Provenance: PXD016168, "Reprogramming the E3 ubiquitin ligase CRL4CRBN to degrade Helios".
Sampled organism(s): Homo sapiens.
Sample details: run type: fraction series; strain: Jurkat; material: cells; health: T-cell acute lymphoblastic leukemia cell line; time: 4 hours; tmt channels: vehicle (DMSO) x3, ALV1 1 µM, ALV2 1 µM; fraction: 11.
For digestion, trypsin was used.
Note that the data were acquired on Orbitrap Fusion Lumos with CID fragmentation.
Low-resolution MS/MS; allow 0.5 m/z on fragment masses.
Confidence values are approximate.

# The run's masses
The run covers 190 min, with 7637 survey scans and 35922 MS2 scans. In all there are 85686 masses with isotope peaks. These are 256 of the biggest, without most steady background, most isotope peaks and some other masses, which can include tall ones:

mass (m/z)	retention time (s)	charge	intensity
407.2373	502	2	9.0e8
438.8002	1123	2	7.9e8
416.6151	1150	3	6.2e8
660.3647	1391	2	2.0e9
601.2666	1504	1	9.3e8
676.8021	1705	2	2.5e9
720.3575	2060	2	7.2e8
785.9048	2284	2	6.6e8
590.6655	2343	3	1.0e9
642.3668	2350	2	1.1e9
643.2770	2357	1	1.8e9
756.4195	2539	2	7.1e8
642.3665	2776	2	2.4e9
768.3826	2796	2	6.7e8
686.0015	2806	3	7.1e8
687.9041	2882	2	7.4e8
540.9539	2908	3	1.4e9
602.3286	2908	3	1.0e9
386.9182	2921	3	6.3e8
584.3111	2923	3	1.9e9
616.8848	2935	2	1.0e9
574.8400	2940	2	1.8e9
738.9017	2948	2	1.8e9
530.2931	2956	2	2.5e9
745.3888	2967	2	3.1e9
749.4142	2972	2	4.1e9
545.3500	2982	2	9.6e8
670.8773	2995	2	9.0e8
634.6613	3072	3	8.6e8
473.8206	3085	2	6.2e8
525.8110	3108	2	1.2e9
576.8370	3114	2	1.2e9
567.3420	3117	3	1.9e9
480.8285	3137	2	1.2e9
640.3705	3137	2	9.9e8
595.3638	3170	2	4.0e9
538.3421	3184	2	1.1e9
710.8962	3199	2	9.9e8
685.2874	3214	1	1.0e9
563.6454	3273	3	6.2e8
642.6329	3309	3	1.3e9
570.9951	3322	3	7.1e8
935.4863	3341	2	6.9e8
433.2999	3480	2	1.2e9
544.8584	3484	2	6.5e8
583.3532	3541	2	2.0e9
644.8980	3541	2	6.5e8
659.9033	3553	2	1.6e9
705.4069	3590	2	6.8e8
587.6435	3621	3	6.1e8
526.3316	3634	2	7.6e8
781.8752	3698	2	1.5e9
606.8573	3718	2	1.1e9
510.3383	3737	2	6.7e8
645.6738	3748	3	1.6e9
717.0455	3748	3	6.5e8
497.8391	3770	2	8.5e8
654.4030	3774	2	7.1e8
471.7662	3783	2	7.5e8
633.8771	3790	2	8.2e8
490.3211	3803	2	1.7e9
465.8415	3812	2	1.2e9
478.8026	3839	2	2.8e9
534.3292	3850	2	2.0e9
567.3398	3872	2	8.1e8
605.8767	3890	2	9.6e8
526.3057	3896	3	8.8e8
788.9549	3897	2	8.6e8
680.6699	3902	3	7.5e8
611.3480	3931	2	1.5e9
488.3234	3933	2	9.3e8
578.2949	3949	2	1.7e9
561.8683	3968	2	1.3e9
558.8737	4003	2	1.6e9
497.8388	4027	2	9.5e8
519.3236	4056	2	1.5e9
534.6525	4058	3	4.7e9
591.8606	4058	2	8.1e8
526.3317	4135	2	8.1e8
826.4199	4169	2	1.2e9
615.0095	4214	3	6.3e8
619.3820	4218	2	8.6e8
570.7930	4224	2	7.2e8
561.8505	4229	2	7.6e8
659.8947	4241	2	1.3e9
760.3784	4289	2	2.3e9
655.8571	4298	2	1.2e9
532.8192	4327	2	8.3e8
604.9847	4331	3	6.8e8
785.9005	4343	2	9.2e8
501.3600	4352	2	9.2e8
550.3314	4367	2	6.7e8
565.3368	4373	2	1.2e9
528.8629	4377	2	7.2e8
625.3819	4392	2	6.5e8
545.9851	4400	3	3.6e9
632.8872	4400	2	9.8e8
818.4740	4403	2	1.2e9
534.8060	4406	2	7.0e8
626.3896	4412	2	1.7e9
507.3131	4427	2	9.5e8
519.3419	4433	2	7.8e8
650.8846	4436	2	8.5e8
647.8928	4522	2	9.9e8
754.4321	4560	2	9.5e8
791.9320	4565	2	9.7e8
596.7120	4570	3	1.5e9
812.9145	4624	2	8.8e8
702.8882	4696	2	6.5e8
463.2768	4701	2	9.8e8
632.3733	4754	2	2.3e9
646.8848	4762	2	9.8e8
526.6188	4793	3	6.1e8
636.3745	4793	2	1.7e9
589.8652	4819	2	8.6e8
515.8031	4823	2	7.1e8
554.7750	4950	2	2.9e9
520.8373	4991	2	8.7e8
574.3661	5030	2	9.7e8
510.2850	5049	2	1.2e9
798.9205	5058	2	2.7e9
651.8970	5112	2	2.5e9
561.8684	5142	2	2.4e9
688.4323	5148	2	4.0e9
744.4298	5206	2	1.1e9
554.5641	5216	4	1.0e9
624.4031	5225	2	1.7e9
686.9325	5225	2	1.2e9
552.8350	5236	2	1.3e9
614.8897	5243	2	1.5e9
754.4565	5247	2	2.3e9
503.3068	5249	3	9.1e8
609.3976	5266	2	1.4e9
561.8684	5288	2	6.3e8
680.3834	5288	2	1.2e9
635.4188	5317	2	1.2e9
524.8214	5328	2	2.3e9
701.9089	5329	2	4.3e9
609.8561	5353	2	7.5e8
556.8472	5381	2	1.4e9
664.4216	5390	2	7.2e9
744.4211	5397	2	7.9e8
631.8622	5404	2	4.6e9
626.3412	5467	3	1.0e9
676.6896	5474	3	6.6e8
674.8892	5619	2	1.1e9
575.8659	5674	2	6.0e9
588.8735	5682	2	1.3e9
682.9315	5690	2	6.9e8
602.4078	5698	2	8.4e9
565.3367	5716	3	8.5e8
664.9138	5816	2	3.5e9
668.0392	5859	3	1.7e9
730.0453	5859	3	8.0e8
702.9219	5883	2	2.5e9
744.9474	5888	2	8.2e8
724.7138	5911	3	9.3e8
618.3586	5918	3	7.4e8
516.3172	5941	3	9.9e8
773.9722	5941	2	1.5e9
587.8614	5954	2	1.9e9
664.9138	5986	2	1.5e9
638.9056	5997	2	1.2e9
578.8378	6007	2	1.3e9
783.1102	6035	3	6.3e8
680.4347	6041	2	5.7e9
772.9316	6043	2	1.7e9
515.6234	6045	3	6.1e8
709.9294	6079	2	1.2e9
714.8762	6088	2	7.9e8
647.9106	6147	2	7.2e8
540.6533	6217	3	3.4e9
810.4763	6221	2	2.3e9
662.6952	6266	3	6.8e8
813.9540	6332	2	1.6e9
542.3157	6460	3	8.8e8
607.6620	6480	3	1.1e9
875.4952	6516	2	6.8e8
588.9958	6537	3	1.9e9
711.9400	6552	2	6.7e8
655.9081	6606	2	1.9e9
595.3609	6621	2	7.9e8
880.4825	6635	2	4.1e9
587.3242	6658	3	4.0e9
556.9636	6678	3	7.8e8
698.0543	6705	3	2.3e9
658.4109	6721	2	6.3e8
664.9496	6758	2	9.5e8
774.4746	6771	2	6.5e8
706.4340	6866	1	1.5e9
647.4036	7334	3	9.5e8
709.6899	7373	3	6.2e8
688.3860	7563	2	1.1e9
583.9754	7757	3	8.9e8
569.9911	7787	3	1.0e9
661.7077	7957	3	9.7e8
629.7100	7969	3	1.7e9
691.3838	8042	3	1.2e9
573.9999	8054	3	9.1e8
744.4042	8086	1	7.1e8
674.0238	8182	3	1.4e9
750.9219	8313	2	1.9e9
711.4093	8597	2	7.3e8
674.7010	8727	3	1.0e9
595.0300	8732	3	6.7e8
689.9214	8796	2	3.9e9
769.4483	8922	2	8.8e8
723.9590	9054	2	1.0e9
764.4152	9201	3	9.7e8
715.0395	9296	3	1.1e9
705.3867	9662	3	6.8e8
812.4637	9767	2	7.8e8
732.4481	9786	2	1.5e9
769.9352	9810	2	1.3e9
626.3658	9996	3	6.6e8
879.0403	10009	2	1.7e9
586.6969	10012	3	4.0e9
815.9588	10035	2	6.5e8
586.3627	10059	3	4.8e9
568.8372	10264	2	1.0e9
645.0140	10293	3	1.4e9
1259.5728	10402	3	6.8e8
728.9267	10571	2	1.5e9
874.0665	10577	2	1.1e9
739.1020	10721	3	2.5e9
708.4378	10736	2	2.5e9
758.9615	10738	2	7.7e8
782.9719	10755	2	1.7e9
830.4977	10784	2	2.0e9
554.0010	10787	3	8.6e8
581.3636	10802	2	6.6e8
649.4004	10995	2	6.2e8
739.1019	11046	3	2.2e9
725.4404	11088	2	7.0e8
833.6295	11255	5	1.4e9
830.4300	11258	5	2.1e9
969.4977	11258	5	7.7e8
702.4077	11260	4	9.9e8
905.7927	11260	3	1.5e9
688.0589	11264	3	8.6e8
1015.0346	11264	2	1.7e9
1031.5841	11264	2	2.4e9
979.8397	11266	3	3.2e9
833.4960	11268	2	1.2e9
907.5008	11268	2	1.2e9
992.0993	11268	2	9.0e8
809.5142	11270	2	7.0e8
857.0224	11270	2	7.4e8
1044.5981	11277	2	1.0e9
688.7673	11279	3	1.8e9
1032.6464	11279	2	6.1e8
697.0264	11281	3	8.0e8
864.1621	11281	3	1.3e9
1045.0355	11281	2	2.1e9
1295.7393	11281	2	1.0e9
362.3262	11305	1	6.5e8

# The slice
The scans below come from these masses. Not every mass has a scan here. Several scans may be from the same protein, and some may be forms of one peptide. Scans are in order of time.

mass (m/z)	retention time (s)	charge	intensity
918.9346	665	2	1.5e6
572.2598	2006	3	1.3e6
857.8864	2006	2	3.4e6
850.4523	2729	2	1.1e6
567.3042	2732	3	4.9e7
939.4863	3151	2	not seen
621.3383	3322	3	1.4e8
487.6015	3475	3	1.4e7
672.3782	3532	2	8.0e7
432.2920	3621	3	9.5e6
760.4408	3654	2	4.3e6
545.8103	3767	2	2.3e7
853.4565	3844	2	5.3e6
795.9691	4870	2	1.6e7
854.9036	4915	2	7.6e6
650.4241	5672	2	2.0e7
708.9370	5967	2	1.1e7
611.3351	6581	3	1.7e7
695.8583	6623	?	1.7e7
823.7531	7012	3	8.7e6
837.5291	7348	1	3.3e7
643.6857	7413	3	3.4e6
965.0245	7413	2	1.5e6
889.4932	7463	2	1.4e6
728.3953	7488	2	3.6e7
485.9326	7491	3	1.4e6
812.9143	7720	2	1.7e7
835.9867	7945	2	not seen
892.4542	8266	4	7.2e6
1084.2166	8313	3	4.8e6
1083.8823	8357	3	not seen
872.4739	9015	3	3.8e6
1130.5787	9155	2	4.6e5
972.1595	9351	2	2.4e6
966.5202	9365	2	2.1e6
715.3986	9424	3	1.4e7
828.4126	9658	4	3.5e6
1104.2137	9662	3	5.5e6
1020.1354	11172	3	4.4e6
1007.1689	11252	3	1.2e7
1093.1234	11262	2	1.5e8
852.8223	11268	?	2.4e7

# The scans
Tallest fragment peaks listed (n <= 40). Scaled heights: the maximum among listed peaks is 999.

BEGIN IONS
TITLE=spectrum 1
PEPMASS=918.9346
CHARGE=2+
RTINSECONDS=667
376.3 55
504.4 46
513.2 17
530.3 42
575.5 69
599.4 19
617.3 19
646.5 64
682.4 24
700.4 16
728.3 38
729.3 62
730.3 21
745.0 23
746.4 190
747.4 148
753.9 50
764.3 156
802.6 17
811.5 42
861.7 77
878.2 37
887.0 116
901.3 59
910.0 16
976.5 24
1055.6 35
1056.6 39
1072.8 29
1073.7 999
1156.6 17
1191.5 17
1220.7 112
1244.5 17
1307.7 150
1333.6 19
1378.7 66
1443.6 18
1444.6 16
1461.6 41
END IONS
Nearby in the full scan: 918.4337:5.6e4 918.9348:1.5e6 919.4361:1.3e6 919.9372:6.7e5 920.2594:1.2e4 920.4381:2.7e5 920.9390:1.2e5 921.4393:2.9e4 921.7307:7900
Identified fragments: none made
Rank 1: no confident match

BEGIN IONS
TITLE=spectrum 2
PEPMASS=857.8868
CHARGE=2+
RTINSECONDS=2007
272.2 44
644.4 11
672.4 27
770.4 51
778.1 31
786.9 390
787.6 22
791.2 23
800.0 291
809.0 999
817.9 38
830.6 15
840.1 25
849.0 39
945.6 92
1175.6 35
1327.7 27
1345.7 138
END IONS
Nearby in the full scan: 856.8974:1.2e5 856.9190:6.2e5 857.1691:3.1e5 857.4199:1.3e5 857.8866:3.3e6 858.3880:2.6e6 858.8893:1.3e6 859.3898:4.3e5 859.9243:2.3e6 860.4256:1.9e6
Identified fragments: 272.2 [y(2)], 770.4 [y(6)], 644.4 [b(4)], 830.6 [b(5)], 945.6 [b(6)], 1175.6 [b(8)], 672.4 [y(6)-H3PO4], 1345.7 [b(10)-H3PO4], 809.0 [precursor-H3PO4 2+], 849.0 [precursor-H2O 2+]
Rank 1: (tmt)-QNTAWDTETS(ph)PR [0.85]

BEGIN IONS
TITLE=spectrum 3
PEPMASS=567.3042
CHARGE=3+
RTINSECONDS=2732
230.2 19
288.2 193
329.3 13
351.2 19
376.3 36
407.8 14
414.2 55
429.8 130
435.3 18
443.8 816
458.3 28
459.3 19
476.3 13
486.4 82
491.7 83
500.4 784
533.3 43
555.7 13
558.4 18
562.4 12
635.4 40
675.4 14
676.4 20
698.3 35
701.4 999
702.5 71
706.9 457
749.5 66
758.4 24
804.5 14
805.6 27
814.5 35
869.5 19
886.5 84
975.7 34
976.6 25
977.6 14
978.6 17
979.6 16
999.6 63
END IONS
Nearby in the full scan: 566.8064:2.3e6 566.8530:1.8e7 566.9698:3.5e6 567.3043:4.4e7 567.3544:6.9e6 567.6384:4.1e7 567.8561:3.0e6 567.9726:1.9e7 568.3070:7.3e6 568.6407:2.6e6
Identified fragments: 288.2 [y(2)], 701.4 [y(6)], 814.5 [y(7)], 533.3 [y(9) 2+], 635.4 [b(3)], 749.5 [b(4)], 886.5 [b(5)], 443.8 [b(5) 2+], 999.6 [b(6)], 500.4 [b(6) 2+], 706.9 [b(10) 2+], 491.7 [b(6)-H2O 2+ or b(6)-NH3 2+], 702.5 [y(6) isotope]
Rank 1: (tmt)-YIENHIPSNDLR [0.90]

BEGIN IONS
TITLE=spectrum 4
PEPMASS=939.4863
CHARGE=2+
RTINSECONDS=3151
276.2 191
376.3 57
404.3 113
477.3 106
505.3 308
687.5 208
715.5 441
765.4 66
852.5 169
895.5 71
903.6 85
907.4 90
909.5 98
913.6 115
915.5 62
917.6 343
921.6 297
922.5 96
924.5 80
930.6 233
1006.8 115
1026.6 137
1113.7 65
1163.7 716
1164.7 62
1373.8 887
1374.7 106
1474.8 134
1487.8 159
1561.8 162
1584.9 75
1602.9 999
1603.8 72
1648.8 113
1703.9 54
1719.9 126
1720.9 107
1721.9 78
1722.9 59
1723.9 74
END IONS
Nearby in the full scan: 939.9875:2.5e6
Identified fragments: 276.2 [y(2)], 765.4 [y(7)], 852.5 [y(8)], 1163.7 [y(11)], 1373.8 [y(13)], 1474.8 [y(14)], 1561.8 [y(15)], 404.3 [b(2)], 505.3 [b(3)], 715.5 [b(5)], 913.6 [b(7)], 1026.6 [b(8)], 1113.7 [b(9)], 1487.8 [b(13)], 1602.9 [b(14)], 1703.9 [b(15)], 895.5 [b(7)-H2O], 1584.9 [b(14)-H2O], 376.3 [a(2)], 477.3 [a(3)], 687.5 [a(5) or y(13) 2+], 930.6 [precursor-H2O 2+], 1164.7 [y(11) isotope], 1374.7 [y(13) isotope], 1603.8 [b(14) isotope]
Rank 1: (tmt)-SSTPLPTISSSAEN(deam)TR [0.99]

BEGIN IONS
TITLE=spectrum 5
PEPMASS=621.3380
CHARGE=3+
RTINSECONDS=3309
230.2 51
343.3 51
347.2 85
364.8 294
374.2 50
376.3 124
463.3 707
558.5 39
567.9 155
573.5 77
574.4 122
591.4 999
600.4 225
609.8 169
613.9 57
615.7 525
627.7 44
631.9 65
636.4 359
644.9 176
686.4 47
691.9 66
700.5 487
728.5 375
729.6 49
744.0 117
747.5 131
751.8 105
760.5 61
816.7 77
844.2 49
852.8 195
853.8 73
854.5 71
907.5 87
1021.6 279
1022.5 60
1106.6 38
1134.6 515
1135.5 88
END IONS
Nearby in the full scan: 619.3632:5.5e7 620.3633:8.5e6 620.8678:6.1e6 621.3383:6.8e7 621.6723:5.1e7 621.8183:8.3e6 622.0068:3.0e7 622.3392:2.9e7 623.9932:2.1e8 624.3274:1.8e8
Identified fragments: 376.3 [y(1)], 463.3 [y(2)], 591.4 [y(3)], 728.5 [y(4)], 364.8 [y(4) 2+], 558.5 [y(7) 2+], 631.9 [y(8) 2+], 760.5 [y(10) 2+], 343.3 [b(1)], 600.4 [b(3)], 747.5 [b(4)], 374.2 [b(4) 2+], 907.5 [b(5)], 1021.6 [b(6)], 1134.6 [b(7)], 567.9 [b(7) 2+], 636.4 [b(8) 2+], 700.5 [b(9) 2+], 744.0 [b(10) 2+], 573.5 [y(3)-H2O], 574.4 [y(3)-NH3], 751.8 [y(10)-NH3 2+ or y(10)-H2O 2+], 615.7 [precursor-H2O 3+], 729.6 [y(4) isotope], 1022.5 [b(6) isotope], 1135.5 [b(7) isotope]
Rank 1: (tmt)-IQEFC(cam)NLHQSK(tmt) [0.99]

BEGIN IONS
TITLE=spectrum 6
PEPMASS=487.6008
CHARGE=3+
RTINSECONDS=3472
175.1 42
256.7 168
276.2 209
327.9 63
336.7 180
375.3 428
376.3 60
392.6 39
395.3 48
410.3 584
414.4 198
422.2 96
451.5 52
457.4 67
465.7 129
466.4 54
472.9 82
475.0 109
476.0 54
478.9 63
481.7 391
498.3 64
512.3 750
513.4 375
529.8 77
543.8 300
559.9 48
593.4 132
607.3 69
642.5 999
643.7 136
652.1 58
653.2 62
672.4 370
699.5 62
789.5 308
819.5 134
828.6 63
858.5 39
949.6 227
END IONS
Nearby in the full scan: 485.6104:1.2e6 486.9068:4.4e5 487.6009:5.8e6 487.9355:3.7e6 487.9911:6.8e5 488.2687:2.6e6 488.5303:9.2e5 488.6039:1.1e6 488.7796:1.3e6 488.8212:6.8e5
Identified fragments: 175.1 [y(1)], 276.2 [y(2)], 375.3 [y(3)], 512.3 [y(4)], 256.7 [y(4) 2+], 672.4 [y(5)], 336.7 [y(5) 2+], 819.5 [y(6)], 410.3 [y(6) 2+], 475.0 [y(7) 2+], 559.9 [y(9) 2+], 414.4 [b(2)], 642.5 [b(4)], 789.5 [b(5)], 395.3 [b(5) 2+], 949.6 [b(6)], 543.8 [b(7) 2+], 593.4 [b(8) 2+], 643.7 [b(9) 2+], 481.7 [precursor-H2O 3+], 376.3 [y(3) isotope]
Rank 1: (tmt)-IAVEFC(cam)HVTR [0.99]

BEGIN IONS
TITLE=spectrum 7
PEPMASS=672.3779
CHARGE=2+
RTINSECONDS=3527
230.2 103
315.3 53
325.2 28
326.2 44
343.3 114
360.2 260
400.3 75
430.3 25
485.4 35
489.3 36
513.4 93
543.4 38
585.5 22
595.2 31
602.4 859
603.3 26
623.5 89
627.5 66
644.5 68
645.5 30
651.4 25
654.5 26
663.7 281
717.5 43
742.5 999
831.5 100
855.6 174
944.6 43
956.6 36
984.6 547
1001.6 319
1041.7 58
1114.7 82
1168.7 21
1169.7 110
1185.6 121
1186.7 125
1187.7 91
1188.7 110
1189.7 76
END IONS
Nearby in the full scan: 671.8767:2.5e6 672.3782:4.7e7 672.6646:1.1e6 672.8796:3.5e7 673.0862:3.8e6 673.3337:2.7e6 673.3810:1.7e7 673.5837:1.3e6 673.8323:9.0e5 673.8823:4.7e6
Identified fragments: 360.2 [y(3)], 489.3 [y(4)], 602.4 [y(5)], 717.5 [y(6)], 831.5 [y(7)], 944.6 [y(8)], 1001.6 [y(9)], 343.3 [b(1)], 400.3 [b(2)], 513.4 [b(3)], 627.5 [b(4)], 742.5 [b(5)], 855.6 [b(6)], 984.6 [b(7)], 1041.7 [b(8)], 1169.7 [b(9)], 315.3 [a(1)], 485.4 [a(3)], 956.6 [a(7)], 663.7 [precursor-H2O 2+], 603.3 [y(5) isotope]
Rank 1: (tmt)-LGINDIEGQR [0.99]

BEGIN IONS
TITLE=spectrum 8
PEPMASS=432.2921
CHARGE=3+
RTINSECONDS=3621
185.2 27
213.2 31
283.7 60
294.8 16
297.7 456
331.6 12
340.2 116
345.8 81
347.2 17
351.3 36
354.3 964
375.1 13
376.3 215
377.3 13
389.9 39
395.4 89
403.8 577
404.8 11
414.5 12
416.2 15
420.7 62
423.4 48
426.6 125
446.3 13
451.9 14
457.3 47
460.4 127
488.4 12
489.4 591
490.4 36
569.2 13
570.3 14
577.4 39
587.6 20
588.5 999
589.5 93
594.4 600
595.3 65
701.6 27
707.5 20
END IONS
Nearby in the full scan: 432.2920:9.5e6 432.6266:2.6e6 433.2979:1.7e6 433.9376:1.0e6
Identified fragments: 376.3 [y(1)], 489.4 [y(2)], 588.5 [y(3)], 701.6 [y(4)], 351.3 [y(4) 2+], 457.3 [b(2)], 594.4 [b(3)], 297.7 [b(3) 2+], 707.5 [b(4)], 354.3 [b(4) 2+], 403.8 [b(5) 2+], 460.4 [b(6) 2+], 577.4 [b(3)-NH3], 426.6 [precursor-H2O 3+], 377.3 [y(1) isotope], 490.4 [y(2) isotope], 589.5 [y(3) isotope], 595.3 [b(3) isotope]
Rank 1: (tmt)-INHIVLK(tmt) [0.99]

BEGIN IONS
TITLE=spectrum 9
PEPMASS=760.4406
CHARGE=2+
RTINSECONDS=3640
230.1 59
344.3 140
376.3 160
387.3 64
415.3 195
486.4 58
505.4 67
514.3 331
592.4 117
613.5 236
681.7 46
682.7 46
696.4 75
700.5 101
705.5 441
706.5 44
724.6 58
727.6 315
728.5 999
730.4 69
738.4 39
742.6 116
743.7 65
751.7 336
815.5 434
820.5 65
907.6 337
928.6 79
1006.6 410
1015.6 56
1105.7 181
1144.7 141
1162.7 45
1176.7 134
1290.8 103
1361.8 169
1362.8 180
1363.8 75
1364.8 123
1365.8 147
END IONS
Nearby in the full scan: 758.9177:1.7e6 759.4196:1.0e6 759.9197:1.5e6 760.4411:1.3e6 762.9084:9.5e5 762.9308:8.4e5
Identified fragments: 376.3 [y(1)], 505.4 [y(2)], 592.4 [y(3)], 705.5 [y(4)], 820.5 [y(5)], 907.6 [y(6)], 1006.6 [y(7)], 1105.7 [y(8)], 1176.7 [y(9)], 344.3 [b(1)], 415.3 [b(2)], 514.3 [b(3)], 613.5 [b(4)], 700.5 [b(5)], 815.5 [b(6)], 928.6 [b(7)], 1015.6 [b(8)], 1144.7 [b(9)], 387.3 [a(2)], 486.4 [a(3)], 751.7 [precursor-H2O 2+], 706.5 [y(4) isotope]
Rank 1: (tmt)-NAVVSDLSEK(tmt) [0.99]

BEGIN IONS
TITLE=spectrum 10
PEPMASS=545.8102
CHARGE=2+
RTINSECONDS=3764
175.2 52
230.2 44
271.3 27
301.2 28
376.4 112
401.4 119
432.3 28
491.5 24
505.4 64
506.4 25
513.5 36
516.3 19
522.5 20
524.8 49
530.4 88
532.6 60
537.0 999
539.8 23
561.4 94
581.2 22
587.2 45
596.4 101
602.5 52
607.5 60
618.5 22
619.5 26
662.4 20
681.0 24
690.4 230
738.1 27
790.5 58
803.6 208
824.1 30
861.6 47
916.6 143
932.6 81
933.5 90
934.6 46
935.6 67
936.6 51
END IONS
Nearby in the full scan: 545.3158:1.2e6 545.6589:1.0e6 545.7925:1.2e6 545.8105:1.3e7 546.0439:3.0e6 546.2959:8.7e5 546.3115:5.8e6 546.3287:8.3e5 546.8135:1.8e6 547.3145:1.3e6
Identified fragments: 175.2 [y(1)], 401.4 [y(3)], 530.4 [y(4)], 790.5 [y(6)], 301.2 [b(1)], 432.3 [b(2)], 561.4 [b(3)], 690.4 [b(4)], 803.6 [b(5)], 916.6 [b(6)], 271.3 [y(2)-NH3], 662.4 [a(4)], 537.0 [precursor-H2O 2+]
Rank 1: (tmt)-AMEEILR [0.99]

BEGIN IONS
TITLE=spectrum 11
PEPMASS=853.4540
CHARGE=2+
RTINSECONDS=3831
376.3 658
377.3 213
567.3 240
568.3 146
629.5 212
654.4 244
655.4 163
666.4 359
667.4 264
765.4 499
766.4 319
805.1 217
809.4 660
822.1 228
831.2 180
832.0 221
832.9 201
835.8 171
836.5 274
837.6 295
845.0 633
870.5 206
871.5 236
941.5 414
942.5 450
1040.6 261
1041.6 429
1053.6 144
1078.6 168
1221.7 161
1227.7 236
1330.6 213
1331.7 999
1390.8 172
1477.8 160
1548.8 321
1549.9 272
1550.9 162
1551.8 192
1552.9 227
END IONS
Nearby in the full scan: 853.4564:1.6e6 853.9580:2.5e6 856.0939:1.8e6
Identified fragments: 376.3 [y(1)], 654.4 [y(3)], 870.5 [y(5)], 941.5 [y(6)], 1040.6 [y(7)], 567.3 [b(3)], 666.4 [b(4)], 765.4 [b(5)], 836.5 [b(6)], 1330.6 [b(10)], 377.3 [y(1) isotope], 766.4 [b(5) isotope]
Rank 1: (tmt)-SYSVVASEYDK(tmt) [0.99]

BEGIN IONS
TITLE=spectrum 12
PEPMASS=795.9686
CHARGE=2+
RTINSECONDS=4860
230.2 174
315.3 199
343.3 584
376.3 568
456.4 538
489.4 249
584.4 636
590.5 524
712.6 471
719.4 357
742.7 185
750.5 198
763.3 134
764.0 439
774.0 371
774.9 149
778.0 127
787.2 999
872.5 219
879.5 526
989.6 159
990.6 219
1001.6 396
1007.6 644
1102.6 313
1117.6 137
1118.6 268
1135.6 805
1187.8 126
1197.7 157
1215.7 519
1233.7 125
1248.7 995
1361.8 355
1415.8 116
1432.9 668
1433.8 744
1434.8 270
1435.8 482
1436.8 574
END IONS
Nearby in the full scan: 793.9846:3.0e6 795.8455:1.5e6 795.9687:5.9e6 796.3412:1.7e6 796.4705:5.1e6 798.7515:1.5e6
Identified fragments: 376.3 [y(1)], 489.4 [y(2)], 590.5 [y(3)], 719.4 [y(4)], 879.5 [y(5)], 1007.6 [y(6)], 1135.6 [y(7)], 1248.7 [y(8)], 343.3 [b(1)], 456.4 [b(2)], 584.4 [b(3)], 712.6 [b(4)], 872.5 [b(5)], 1001.6 [b(6)], 1102.6 [b(7)], 1215.7 [b(8)], 989.6 [y(6)-H2O], 990.6 [y(6)-NH3], 1117.6 [y(7)-H2O], 1118.6 [y(7)-NH3], 1197.7 [b(8)-H2O], 315.3 [a(1)], 787.2 [precursor-H2O 2+]
Rank 1: (tmt)-LLQQC(cam)ETLK(tmt) [0.99]

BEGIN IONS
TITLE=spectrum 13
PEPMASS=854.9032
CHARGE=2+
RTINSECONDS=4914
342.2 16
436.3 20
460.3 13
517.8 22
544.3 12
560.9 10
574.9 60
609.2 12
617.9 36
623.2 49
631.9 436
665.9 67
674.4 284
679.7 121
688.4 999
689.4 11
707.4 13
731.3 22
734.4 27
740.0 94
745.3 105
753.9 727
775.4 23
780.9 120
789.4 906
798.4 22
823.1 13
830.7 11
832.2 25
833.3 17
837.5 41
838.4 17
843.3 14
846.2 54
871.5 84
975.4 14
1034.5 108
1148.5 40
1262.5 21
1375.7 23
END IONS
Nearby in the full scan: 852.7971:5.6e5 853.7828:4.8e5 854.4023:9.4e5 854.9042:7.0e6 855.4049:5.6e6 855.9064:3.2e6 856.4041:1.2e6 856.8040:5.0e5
Identified fragments: 460.3 [b(2)], 734.4 [b(4)], 871.5 [b(5)], 1034.5 [b(6)], 517.8 [b(6) 2+], 1148.5 [b(7)], 574.9 [b(7) 2+], 1262.5 [b(8)], 631.9 [b(8) 2+], 1375.7 [b(9)], 688.4 [b(9) 2+], 753.9 [b(10) 2+], 789.4 [b(11) 2+]
Rank 1: (tmt)-TEC(cam)NHYNNIMAL [0.99]

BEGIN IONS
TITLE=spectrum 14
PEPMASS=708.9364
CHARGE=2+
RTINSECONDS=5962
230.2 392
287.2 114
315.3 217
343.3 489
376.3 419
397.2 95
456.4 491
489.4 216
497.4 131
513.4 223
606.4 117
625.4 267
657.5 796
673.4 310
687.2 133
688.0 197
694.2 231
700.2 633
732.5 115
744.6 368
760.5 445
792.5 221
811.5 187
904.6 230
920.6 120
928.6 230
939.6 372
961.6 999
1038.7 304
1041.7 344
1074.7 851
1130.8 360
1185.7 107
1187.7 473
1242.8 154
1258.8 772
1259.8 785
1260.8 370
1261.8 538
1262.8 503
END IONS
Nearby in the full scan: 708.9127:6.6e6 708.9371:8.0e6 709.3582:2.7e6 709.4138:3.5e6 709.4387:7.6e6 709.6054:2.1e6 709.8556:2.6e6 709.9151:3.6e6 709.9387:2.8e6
Identified fragments: 376.3 [y(1)], 489.4 [y(2)], 657.5 [y(4)], 744.6 [y(5)], 904.6 [y(6)], 961.6 [y(7)], 1074.7 [y(8)], 343.3 [b(1)], 456.4 [b(2)], 513.4 [b(3)], 673.4 [b(4)], 760.5 [b(5)], 928.6 [b(7)], 1041.7 [b(8)], 315.3 [a(1)], 732.5 [a(5)], 700.2 [precursor-H2O 2+]
Rank 1: (tmt)-LLGC(cam)SPALK(tmt) [0.99]

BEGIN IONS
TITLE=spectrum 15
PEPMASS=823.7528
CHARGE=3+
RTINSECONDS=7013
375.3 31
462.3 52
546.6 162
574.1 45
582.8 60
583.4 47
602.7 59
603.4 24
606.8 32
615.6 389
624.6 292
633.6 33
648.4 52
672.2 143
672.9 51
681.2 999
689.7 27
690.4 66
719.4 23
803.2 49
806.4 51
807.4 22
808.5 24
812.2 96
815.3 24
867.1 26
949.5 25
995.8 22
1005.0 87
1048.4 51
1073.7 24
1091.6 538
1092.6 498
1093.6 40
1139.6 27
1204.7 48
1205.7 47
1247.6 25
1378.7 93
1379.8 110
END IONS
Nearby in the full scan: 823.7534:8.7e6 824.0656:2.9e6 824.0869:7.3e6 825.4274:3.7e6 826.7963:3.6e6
Identified fragments: 375.3 [y(3)], 462.3 [y(4)], 648.4 [y(5)], 719.4 [y(6)], 806.4 [y(7)], 1091.6 [y(10)], 546.6 [y(10) 2+], 1204.7 [y(11)], 949.5 [b(8)], 633.6 [b(11) 2+], 1378.7 [b(12)], 1247.6 [b(11)-H2O], 624.6 [b(11)-H2O 2+], 681.2 [b(12)-H2O 2+], 867.1 [b(16)-H2O 2+], 807.4 [y(7) isotope]
Rank 1: (tmt)-NSGSSSSLNTTLPSTSAWSSIR [0.90]

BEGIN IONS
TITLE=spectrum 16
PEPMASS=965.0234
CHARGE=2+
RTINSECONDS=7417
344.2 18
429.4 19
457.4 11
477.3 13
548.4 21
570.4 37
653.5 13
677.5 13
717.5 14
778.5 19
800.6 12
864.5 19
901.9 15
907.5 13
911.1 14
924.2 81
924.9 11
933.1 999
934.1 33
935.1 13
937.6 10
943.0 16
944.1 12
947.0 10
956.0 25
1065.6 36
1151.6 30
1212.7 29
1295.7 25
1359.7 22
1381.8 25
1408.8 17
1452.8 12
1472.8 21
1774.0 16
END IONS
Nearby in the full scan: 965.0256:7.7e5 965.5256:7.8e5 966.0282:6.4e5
Identified fragments: 477.3 [y(2)], 548.4 [y(3)], 677.5 [y(4)], 778.5 [y(5)], 1065.6 [y(8)], 1212.7 [y(9)], 1359.7 [y(10)], 1472.8 [y(11)], 344.2 [b(1)], 570.4 [b(3)], 717.5 [b(4)], 864.5 [b(5)], 1151.6 [b(8)], 1381.8 [b(10)], 1452.8 [b(11)], 429.4 [a(2)], 956.0 [precursor-H2O 2+]
Rank 1: (tmt)-NILM(ox)FTGETEATK(tmt) [0.99]

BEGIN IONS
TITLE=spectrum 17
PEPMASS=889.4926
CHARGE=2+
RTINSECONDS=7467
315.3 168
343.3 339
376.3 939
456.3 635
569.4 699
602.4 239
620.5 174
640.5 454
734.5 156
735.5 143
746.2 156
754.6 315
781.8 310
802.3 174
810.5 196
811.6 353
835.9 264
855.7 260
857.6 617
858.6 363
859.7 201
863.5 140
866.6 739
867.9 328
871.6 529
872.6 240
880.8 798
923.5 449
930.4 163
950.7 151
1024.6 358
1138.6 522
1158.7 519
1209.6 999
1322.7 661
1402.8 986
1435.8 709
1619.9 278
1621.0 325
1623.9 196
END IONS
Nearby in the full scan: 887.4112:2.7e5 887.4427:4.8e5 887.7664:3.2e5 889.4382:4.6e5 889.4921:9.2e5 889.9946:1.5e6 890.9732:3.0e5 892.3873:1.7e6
Identified fragments: 376.3 [y(1)], 620.5 [y(3)], 735.5 [y(4)], 866.6 [y(5)], 923.5 [y(6)], 1024.6 [y(7)], 1138.6 [y(8)], 1209.6 [y(9)], 1322.7 [y(10)], 1435.8 [y(11)], 343.3 [b(1)], 456.3 [b(2)], 569.4 [b(3)], 640.5 [b(4)], 754.6 [b(5)], 855.7 [b(6)], 1158.7 [b(9)], 1402.8 [b(11)], 602.4 [y(3)-H2O], 315.3 [a(1)], 880.8 [precursor-H2O 2+]
Rank 1: (tmt)-ILIANTGMDT(fo)DK(tmt) [0.90]

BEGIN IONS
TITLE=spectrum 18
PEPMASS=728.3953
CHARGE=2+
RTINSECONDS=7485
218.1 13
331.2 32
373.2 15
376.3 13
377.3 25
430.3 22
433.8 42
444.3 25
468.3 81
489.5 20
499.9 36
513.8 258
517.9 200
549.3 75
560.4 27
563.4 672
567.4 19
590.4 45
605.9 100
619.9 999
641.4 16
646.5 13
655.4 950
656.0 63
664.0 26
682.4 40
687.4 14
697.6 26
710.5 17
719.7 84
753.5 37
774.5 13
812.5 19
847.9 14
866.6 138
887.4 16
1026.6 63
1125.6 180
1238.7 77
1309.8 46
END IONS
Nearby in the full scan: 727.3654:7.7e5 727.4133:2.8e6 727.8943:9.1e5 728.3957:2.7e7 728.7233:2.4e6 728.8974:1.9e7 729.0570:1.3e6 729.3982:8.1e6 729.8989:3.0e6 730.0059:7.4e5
Identified fragments: 218.1 [y(2)], 331.2 [y(3)], 590.4 [y(5)], 567.4 [b(3)], 682.4 [b(4)], 753.5 [b(5)], 377.3 [b(5) 2+], 866.6 [b(6)], 433.8 [b(6) 2+], 1125.6 [b(8)], 563.4 [b(8) 2+], 1238.7 [b(9)], 619.9 [b(9) 2+], 1309.8 [b(10)], 655.4 [b(10) 2+], 549.3 [b(3)-H2O], 513.8 [y(9) 2+ or b(7) 2+], 719.7 [precursor-H2O 2+]
Rank 1: (tmt)-SLHDALC(cam)VLAQ [0.99]

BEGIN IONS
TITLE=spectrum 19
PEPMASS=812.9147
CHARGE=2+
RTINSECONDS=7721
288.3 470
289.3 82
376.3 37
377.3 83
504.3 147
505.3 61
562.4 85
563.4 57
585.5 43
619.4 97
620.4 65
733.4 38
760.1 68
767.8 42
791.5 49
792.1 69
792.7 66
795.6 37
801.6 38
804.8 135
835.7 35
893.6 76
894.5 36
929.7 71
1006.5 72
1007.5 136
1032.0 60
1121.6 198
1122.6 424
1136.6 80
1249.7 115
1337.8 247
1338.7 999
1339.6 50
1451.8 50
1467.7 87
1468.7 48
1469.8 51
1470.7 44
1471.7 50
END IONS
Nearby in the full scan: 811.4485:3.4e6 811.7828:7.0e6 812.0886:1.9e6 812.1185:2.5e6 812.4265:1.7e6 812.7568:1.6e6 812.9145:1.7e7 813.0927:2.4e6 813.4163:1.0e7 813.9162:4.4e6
Identified fragments: 288.3 [y(2)], 504.3 [y(4)], 377.3 [b(1)], 733.4 [b(4)], 893.6 [b(5)], 1121.6 [b(7)], 1337.8 [b(9)], 619.4 [b(3) or y(5)], 804.8 [precursor-NH3 2+], 505.3 [y(4) isotope], 894.5 [b(5) isotope]
Rank 1: (tmt)-FLENC(cam)LDTDLR [0.99]

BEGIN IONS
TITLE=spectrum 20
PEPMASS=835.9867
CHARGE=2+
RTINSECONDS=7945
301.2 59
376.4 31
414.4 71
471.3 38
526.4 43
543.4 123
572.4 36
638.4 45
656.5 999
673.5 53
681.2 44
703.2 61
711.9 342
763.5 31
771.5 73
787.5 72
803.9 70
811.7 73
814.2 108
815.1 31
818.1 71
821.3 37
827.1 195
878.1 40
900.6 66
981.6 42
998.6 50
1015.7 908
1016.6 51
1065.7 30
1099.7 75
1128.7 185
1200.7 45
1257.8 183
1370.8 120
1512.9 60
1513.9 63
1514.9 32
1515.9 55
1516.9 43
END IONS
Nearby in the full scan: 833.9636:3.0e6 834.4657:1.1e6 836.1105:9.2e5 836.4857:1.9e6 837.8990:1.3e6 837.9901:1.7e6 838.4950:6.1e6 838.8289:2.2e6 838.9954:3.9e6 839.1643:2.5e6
Identified fragments: 543.4 [y(5)], 656.5 [y(6)], 771.5 [y(7)], 1099.7 [y(10)], 1200.7 [y(11)], 1257.8 [y(12)], 1370.8 [y(13)], 301.2 [b(1)], 414.4 [b(2)], 471.3 [b(3)], 572.4 [b(4)], 673.5 [b(5)], 787.5 [b(6)], 900.6 [b(7)], 1015.7 [b(8)], 1128.7 [b(9)], 526.4 [y(5)-NH3], 638.4 [y(6)-H2O], 981.6 [y(9)-NH3], 827.1 [precursor-H2O 2+], 1016.6 [b(8) isotope]
Rank 1: (tmt)-ALGTTNIDLPASLR [0.99]

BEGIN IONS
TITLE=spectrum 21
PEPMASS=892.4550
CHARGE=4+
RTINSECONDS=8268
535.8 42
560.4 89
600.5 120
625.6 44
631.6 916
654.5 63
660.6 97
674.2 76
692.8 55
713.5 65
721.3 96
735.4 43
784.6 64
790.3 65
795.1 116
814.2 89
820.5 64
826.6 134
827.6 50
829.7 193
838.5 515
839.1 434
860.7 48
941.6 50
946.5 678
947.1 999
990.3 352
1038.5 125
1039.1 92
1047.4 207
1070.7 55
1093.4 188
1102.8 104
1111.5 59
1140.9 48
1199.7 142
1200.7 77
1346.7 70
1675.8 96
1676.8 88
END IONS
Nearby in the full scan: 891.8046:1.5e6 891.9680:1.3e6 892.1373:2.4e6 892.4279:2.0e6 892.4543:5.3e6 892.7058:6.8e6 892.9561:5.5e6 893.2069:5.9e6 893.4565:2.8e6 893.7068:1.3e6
Identified fragments: 560.4 [y(3)], 721.3 [y(10) 2+], 814.2 [y(12) 2+], 946.5 [y(15) 2+], 631.6 [y(15) 3+], 990.3 [y(16) 2+], 660.6 [y(16) 3+], 1047.4 [y(17) 2+], 790.3 [y(19) 3+], 713.5 [b(4)], 826.6 [b(5)], 941.6 [b(6)], 535.8 [b(7) 2+], 1199.7 [b(8)], 1346.7 [b(9)], 795.1 [b(11) 2+], 1675.8 [b(12)], 838.5 [b(12) 2+], 600.5 [b(8) 2+ or b(3)], 827.6 [b(5) isotope], 1676.8 [b(12) isotope]
Rank 1: (tmt)-QNQILDEEFQNSPPASVC(cam)LNDIQHPSK(tmt) [0.99]

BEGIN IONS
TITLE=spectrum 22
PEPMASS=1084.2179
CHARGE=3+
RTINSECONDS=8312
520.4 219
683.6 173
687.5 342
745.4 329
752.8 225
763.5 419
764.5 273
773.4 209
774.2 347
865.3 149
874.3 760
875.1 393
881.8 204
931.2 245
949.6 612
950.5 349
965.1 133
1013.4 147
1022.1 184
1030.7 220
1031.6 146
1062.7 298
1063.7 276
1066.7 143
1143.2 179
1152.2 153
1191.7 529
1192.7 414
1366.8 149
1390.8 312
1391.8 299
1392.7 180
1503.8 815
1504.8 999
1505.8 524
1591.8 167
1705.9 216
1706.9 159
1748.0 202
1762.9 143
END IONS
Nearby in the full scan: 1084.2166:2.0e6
Identified fragments: 520.4 [y(3)], 763.5 [y(6)], 949.6 [y(8)], 1062.7 [y(9)], 1191.7 [y(10)], 1391.8 [y(12)], 745.4 [y(13) 2+], 773.4 [y(14) 2+], 874.3 [y(16) 2+], 687.5 [b(4)], 1390.8 [b(10)], 1503.8 [b(11)], 881.8 [b(14) 2+], 1030.7 [b(7) or y(19) 2+], 950.5 [y(8) isotope], 1192.7 [y(10) isotope], 1392.7 [y(12) isotope]
Rank 1: (tmt)-IQSETNQC(cam)SLISNGPSLELGEN(deam)GASGK(tmt) at M+1 [0.40]

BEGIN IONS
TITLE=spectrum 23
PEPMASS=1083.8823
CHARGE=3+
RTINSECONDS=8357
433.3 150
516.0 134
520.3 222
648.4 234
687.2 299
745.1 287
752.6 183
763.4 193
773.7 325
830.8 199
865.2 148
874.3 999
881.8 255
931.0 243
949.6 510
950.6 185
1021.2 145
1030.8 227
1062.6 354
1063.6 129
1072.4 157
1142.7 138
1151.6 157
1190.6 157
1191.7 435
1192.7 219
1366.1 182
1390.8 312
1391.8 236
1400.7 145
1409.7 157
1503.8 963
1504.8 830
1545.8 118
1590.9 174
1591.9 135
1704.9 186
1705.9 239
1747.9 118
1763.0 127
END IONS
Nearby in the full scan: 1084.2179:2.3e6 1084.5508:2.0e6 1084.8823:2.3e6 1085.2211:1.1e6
Identified fragments: 433.3 [y(2)], 520.3 [y(3)], 648.4 [y(5)], 763.4 [y(6)], 949.6 [y(8)], 1062.6 [y(9)], 1191.7 [y(10)], 1391.8 [y(12)], 745.1 [y(13) 2+], 1545.8 [y(14)], 773.7 [y(14) 2+], 830.8 [y(15) 2+], 874.3 [y(16) 2+], 1030.8 [y(19) 2+], 516.0 [b(7) 2+], 1190.6 [b(8)], 1390.8 [b(10)], 1503.8 [b(11)], 752.6 [b(11) 2+], 1590.9 [b(12)], 1704.9 [b(13)], 881.8 [b(14) 2+], 1151.6 [b(19) 2+], 1366.1 [b(24) 2+], 865.2 [y(16)-H2O 2+], 1021.2 [b(17)-H2O 2+], 950.6 [y(8) isotope], 1063.6 [y(9) isotope], 1192.7 [y(10) isotope], 1504.8 [b(11) isotope], 1591.9 [b(12) isotope], 1705.9 [b(13) isotope]
Rank 1: (tmt)-IQSETNQC(cam)SLISNGPSLELGEN(deam)GASGK(tmt) [0.98]

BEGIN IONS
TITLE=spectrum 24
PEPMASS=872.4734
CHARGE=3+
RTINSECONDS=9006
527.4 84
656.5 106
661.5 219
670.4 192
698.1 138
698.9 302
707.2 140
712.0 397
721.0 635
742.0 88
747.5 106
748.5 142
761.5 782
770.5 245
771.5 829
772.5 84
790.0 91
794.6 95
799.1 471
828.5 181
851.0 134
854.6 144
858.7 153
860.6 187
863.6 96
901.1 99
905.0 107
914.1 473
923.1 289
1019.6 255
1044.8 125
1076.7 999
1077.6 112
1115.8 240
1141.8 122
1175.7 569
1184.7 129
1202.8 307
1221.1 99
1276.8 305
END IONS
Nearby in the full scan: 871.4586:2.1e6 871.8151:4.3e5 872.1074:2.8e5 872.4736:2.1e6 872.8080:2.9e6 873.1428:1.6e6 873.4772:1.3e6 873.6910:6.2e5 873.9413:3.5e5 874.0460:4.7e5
Identified fragments: 771.5 [y(7)], 1019.6 [y(9)], 1076.7 [y(10)], 1175.7 [y(11)], 1276.8 [y(12)], 527.4 [b(3)], 794.6 [b(6)], 1115.8 [b(9)], 1202.8 [b(10)], 670.4 [b(11) 2+], 721.0 [b(12) 2+], 770.5 [b(13) 2+], 799.1 [b(14) 2+], 923.1 [b(16) 2+], 656.5 [y(6)-H2O], 854.6 [y(8)-H2O], 742.0 [y(14)-H2O 2+], 1184.7 [b(10)-H2O], 661.5 [b(11)-H2O 2+], 712.0 [b(12)-H2O 2+], 761.5 [b(13)-H2O 2+], 790.0 [b(14)-H2O 2+], 914.1 [b(16)-H2O 2+], 863.6 [b(7)-H2O or b(15)-H2O 2+], 772.5 [y(7) isotope], 1077.6 [y(10) isotope]
Rank 1: (tmt)-PISPGLSYASHTVGFTPPTSLTR [0.99]

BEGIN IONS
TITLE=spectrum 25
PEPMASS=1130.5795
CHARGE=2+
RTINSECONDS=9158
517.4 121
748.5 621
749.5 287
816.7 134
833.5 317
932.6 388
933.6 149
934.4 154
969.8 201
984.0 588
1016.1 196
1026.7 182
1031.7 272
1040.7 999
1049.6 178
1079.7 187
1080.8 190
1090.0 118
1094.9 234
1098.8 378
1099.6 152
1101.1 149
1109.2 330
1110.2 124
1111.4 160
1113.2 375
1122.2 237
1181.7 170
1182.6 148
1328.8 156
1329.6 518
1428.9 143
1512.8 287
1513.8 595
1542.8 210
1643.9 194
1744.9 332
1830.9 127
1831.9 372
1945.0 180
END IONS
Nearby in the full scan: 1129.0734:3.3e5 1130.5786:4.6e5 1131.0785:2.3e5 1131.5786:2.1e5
Identified fragments: 748.5 [y(6)], 1181.7 [y(10)], 1328.8 [y(11)], 1830.9 [y(16)], 517.4 [b(3)], 833.5 [b(6)], 932.6 [b(7)], 1079.7 [b(8)], 1512.8 [b(12)], 749.5 [y(6) isotope], 933.6 [b(7) isotope], 1182.6 [y(10) isotope]
Rank 1: (tmt)-SLSTTNVFAC(cam)SDRPTVIY [0.99]

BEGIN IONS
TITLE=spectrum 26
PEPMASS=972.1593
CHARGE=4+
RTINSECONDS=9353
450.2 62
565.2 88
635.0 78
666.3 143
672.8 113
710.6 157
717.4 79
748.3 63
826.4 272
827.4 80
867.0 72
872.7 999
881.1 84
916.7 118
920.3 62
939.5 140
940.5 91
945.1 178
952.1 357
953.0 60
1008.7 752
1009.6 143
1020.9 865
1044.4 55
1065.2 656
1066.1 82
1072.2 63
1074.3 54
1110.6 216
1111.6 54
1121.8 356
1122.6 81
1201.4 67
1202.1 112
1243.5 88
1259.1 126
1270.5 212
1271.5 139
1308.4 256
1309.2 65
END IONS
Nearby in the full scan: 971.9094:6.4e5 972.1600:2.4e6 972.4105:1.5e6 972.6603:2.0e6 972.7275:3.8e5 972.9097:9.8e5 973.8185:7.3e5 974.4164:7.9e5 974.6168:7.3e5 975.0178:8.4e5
Identified fragments: 450.2 [y(3)], 565.2 [y(4)], 666.3 [y(5)], 826.4 [y(6)], 939.5 [y(7)], 1110.6 [y(9)], 1270.5 [y(10)], 717.4 [b(4)], 1243.5 [b(8)], 881.1 [b(13) 2+], 916.7 [b(14) 2+], 952.1 [b(15) 2+], 1008.7 [b(16) 2+], 1065.2 [b(17) 2+], 1121.8 [b(18) 2+], 1308.4 [b(21) 2+], 827.4 [y(6) isotope], 940.5 [y(7) isotope], 1111.6 [y(9) isotope], 1271.5 [y(10) isotope]
Rank 1: (tmt)-QMPMC(cam)DNHDDGETAAIILC(cam)NVC(cam)GNLC(cam)TDC(cam)DR at M+1 [0.90]

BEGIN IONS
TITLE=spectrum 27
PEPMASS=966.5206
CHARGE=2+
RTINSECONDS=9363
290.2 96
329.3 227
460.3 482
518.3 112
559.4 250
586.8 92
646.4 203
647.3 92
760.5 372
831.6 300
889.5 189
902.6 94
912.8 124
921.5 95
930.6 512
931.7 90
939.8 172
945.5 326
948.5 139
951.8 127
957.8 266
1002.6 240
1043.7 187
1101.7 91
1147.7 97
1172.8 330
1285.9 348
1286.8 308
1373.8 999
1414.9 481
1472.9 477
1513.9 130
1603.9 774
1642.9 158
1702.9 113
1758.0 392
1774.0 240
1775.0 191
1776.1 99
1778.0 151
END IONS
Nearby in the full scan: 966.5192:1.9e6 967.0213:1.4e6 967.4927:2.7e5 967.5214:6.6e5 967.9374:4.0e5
Identified fragments: 290.2 [y(2)], 518.3 [y(4)], 760.5 [y(6)], 889.5 [y(7)], 1002.6 [y(8)], 1101.7 [y(9)], 1286.8 [y(11)], 1373.8 [y(12)], 1472.9 [y(13)], 1603.9 [y(14)], 329.3 [b(1)], 460.3 [b(2)], 559.4 [b(3)], 646.4 [b(4)], 831.6 [b(6)], 930.6 [b(7)], 1043.7 [b(8)], 1172.8 [b(9)], 1285.9 [b(10)], 1414.9 [b(11)], 1513.9 [b(12)], 1642.9 [b(13)], 1758.0 [b(14)], 902.6 [a(7)], 957.8 [precursor-H2O 2+], 931.7 [b(7) isotope]
Rank 1: (tmt)-VMVSGQVLELEVEDR [0.99]

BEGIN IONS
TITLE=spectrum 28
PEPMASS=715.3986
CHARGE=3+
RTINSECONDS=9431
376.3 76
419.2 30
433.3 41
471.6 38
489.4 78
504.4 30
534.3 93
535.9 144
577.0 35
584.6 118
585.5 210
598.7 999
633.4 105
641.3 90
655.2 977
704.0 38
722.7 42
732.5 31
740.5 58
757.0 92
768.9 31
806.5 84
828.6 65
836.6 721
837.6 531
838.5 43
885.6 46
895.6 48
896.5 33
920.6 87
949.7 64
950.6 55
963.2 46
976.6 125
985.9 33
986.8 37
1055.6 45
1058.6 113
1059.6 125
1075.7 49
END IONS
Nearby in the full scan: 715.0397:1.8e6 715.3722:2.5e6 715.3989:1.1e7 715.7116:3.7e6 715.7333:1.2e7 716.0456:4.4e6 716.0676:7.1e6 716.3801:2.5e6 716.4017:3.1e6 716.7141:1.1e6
Identified fragments: 489.4 [y(2)], 836.6 [y(5)], 949.7 [y(6)], 895.6 [b(7)], 1058.6 [b(8)], 598.7 [b(9) 2+], 655.2 [b(10) 2+], 828.6 [b(13) 2+], 633.4 [a(5)], 896.5 [b(7) isotope]
Rank 1: (tmt)-SSSLGSFYHLPSYLK(tmt) [0.90]

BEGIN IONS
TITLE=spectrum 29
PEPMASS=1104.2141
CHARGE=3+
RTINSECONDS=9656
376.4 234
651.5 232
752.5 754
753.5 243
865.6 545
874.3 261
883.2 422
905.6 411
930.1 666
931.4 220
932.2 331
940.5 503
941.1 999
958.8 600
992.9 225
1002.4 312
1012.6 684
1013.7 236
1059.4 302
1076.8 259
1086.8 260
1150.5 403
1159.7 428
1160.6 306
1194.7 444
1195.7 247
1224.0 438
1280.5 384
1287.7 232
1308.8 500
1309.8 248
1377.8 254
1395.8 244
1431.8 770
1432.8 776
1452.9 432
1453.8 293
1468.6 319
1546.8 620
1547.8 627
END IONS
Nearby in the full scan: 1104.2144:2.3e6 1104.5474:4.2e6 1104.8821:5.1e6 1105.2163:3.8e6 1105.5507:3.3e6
Identified fragments: 376.4 [y(1)], 651.5 [y(3)], 752.5 [y(4)], 865.6 [y(5)], 1012.6 [y(6)], 1159.7 [y(7)], 1287.7 [y(8)], 1431.8 [y(10)], 1546.8 [y(11)], 930.1 [y(14) 2+], 958.8 [y(15) 2+], 1002.4 [y(16) 2+], 1059.4 [y(17) 2+], 905.6 [b(7)], 1194.7 [b(10)], 1308.8 [b(11)], 1395.8 [b(12)], 1452.9 [b(13)], 883.2 [b(16) 2+], 940.5 [b(17) 2+], 1076.8 [b(20) 2+], 1150.5 [b(21) 2+], 1224.0 [b(22) 2+], 1280.5 [b(23) 2+], 1468.6 [b(26) 2+], 1377.8 [b(12)-H2O], 874.3 [b(16)-H2O 2+], 931.4 [b(17)-H2O 2+], 992.9 [b(8) or y(16)-H2O 2+], 753.5 [y(4) isotope], 1013.7 [y(6) isotope], 1160.6 [y(7) isotope], 1195.7 [b(10) isotope], 1309.8 [b(11) isotope], 1432.8 [y(10) isotope], 1453.8 [b(13) isotope], 1547.8 [y(11) isotope]
Rank 1: (tmt)-HTGPGLLSMANSGPNTN(deam)GSQFFLTC(cam)DK(tmt) [0.95]

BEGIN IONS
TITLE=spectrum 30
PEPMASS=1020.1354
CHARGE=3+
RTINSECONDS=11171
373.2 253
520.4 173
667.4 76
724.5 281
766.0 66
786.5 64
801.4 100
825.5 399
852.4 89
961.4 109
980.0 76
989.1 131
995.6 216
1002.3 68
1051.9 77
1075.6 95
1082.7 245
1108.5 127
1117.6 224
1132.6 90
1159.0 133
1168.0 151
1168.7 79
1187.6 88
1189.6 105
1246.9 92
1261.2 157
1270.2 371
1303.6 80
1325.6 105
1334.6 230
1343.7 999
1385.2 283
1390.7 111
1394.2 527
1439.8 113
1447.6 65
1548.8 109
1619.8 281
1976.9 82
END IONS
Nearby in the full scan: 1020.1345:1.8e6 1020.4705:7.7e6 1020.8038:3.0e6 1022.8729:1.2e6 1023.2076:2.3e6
Identified fragments: 373.2 [y(3)], 520.4 [y(4)], 667.4 [y(5)], 724.5 [y(6)], 825.5 [y(7)], 995.6 [y(9)], 1082.7 [y(10)], 1325.6 [y(12)], 1439.8 [y(14)], 961.4 [b(6)], 1075.6 [b(8)], 1132.6 [b(9)], 1189.6 [b(10)], 1303.6 [b(12)], 1390.7 [b(13)], 1447.6 [b(14)], 1548.8 [b(15)], 1619.8 [b(16)], 1976.9 [b(20)], 989.1 [b(20) 2+], 1117.6 [b(23) 2+], 1168.0 [b(24) 2+], 1270.2 [b(26) 2+], 1343.7 [b(27) 2+], 1394.2 [b(28) 2+], 766.0 [b(15)-H2O 2+], 801.4 [b(16)-H2O 2+], 980.0 [b(20)-H2O 2+], 1051.9 [b(22)-H2O 2+], 1108.5 [b(23)-H2O 2+], 1159.0 [b(24)-H2O 2+], 1187.6 [b(25)-H2O 2+], 1261.2 [b(26)-H2O 2+], 1334.6 [b(27)-H2O 2+], 1385.2 [b(28)-H2O 2+]
Rank 1: (tmt)-NLC(cam)NDDGGGGGGSGTAGGGWSGITGFFTPR [0.99]

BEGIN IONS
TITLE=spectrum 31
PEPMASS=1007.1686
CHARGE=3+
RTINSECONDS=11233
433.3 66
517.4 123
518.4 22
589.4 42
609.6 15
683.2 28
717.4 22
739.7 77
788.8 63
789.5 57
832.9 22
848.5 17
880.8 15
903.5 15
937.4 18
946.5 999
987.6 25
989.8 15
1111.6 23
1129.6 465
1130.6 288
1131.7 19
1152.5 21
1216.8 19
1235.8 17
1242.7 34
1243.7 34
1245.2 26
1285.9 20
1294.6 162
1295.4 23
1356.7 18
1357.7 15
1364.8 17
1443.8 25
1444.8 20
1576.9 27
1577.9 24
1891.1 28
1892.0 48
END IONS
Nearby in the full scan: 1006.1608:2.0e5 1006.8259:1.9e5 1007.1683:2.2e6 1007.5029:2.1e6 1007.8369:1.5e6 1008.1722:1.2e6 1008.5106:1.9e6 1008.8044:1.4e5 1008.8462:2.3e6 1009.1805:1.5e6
Identified fragments: 433.3 [y(3)], 589.4 [y(5)], 717.4 [y(6)], 903.5 [y(8)], 1129.6 [y(10)], 1242.7 [y(11)], 1356.7 [y(12)], 1443.8 [y(13)], 517.4 [b(3)], 987.6 [b(8)], 1235.8 [b(10)], 1364.8 [b(11)], 1576.9 [b(13)], 1891.1 [b(16)], 946.5 [b(16) 2+], 1294.6 [b(23) 2+], 1111.6 [y(10)-H2O], 518.4 [b(3) isotope], 1130.6 [y(10) isotope], 1357.7 [y(12) isotope], 1444.8 [y(13) isotope], 1577.9 [b(13) isotope]
Rank 1: (tmt)-SSIPGC(cam)GVTFEIVSNIPEDAQGVEER [0.99]

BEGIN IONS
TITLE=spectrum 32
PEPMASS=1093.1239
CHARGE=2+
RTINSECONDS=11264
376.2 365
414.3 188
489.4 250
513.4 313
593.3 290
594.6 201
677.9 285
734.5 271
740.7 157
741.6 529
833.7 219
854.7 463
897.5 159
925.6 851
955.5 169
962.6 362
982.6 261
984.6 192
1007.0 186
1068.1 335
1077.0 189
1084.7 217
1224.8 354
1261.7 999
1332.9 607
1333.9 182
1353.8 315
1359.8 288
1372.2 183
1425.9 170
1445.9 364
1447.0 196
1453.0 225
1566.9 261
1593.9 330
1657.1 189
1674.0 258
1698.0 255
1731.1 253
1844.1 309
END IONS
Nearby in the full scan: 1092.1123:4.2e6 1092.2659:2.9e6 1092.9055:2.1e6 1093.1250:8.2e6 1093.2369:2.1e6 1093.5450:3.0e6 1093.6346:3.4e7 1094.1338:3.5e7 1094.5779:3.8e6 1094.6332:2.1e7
Identified fragments: 1445.9 [y(14)], 593.3 [b(3)], 740.7 [b(4)], 1224.8 [b(10)], 1353.8 [b(11)], 1566.9 [b(13)-H2O], 955.5 [a(7)], 1447.0 [y(14) isotope]
Rank 1: (tmt)-LIHFSGVALGEAC(cam)TIVLR [0.60]

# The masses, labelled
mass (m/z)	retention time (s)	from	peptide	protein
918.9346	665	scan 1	unlabelled	-
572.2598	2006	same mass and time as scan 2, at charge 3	(tmt)-QNTAWDTETS(ph)PR	TNRC6A
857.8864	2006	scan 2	(tmt)-QNTAWDTETS(ph)PR	TNRC6A
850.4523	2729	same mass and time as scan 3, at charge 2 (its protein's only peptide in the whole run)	(tmt)-YIENHIPSNDLR	SMC5 (rests on one peptide)
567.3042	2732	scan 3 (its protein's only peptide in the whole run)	(tmt)-YIENHIPSNDLR	SMC5 (rests on one peptide)
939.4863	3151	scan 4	(tmt)-SSTPLPTISSSAEN(deam)TR	TMPO
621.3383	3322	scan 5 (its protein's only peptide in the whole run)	(tmt)-IQEFC(cam)NLHQSK(tmt)	NUBP1 (rests on one peptide)
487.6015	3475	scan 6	(tmt)-IAVEFC(cam)HVTR	VPS53
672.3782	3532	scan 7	(tmt)-LGINDIEGQR	ARID2
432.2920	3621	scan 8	(tmt)-INHIVLK(tmt)	MYCBP2
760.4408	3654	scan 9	(tmt)-NAVVSDLSEK(tmt)	TNRC6A
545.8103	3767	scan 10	(tmt)-AMEEILR	RABGAP1L
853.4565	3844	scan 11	(tmt)-SYSVVASEYDK(tmt)	MYCBP2
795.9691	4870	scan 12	(tmt)-LLQQC(cam)ETLK(tmt)	CENPQ
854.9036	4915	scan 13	(tmt)-TEC(cam)NHYNNIMAL	DDB1
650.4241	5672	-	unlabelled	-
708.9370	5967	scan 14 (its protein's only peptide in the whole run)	(tmt)-LLGC(cam)SPALK(tmt)	CDC25A (rests on one peptide)
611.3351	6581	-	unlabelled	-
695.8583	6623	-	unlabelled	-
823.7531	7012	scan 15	(tmt)-NSGSSSSLNTTLPSTSAWSSIR	TNRC6A
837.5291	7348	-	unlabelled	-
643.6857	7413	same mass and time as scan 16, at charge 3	(tmt)-NILM(ox)FTGETEATK(tmt)	CTR9
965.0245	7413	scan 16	(tmt)-NILM(ox)FTGETEATK(tmt)	CTR9
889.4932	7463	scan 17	(tmt)-ILIANTGMDT(fo)DK(tmt)	CCT2
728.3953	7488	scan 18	(tmt)-SLHDALC(cam)VLAQ	CCT2
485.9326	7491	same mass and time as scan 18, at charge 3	(tmt)-SLHDALC(cam)VLAQ	CCT2
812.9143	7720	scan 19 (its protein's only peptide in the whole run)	(tmt)-FLENC(cam)LDTDLR	FOXRED2 (rests on one peptide)
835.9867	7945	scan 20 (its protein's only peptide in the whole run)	(tmt)-ALGTTNIDLPASLR	RSRP1 (rests on one peptide)
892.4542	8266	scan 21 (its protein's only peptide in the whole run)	(tmt)-QNQILDEEFQNSPPASVC(cam)LNDIQHPSK(tmt)	NEIL3 (rests on one peptide)
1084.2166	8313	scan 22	(tmt)-IQSETNQC(cam)SLISNGPSLELGEN(deam)GASGK(tmt) at M+1 (only a guess)	ARID2, if the peptide is right
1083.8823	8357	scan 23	(tmt)-IQSETNQC(cam)SLISNGPSLELGEN(deam)GASGK(tmt)	ARID2
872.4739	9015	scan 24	(tmt)-PISPGLSYASHTVGFTPPTSLTR	CCDC6
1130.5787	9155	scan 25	(tmt)-SLSTTNVFAC(cam)SDRPTVIY	DDB1
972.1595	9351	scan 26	(tmt)-QMPMC(cam)DNHDDGETAAIILC(cam)NVC(cam)GNLC(cam)TDC(cam)DR at M+1	MYCBP2
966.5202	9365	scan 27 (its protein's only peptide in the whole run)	(tmt)-VMVSGQVLELEVEDR	CCDC61 (rests on one peptide)
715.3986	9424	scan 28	(tmt)-SSSLGSFYHLPSYLK(tmt)	HTT
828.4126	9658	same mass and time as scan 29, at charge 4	(tmt)-HTGPGLLSMANSGPNTN(deam)GSQFFLTC(cam)DK(tmt)	PPIE
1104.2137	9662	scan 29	(tmt)-HTGPGLLSMANSGPNTN(deam)GSQFFLTC(cam)DK(tmt)	PPIE
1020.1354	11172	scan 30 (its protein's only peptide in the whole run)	(tmt)-NLC(cam)NDDGGGGGGSGTAGGGWSGITGFFTPR	ABL2 (rests on one peptide)
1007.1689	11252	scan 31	(tmt)-SSIPGC(cam)GVTFEIVSNIPEDAQGVEER	KIF13B
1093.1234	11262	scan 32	(tmt)-LIHFSGVALGEAC(cam)TIVLR (uncertain)	CCT2, if the peptide is right
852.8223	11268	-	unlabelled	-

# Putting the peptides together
- Scans 2, 9 and 15: 3 peptides of Trinucleotide repeat-containing gene 6A protein (TNRC6A, Q8NDV7). These scans cover residues 227-236, 730-741 and 1656-1677 of its 1962 residues.
- Scans 7 and 23: 2 peptides of AT-rich interactive domain-containing protein 2 (ARID2, Q68CP9). These scans cover residues 276-285 and 1312-1338 of its 1835 residues. Scan 22 may belong here too.
- Scans 8, 11 and 26: 3 peptides of E3 ubiquitin-protein ligase MYCBP2 (MYCBP2, O75592). These scans cover residues 3476-3486, 4257-4287 and 4482-4488 of its 4678 residues.
- Scans 13 and 25: 2 peptides of DNA damage-binding protein 1 (DDB1, Q16531). These scans cover residues 643-660 and 901-912 of its 1140 residues.
- Scans 17 and 18: 2 peptides of T-complex protein 1 subunit beta (CCT2, P78371). These scans cover residues 237-248 and 389-399 of its 535 residues. Scan 32 may belong here too.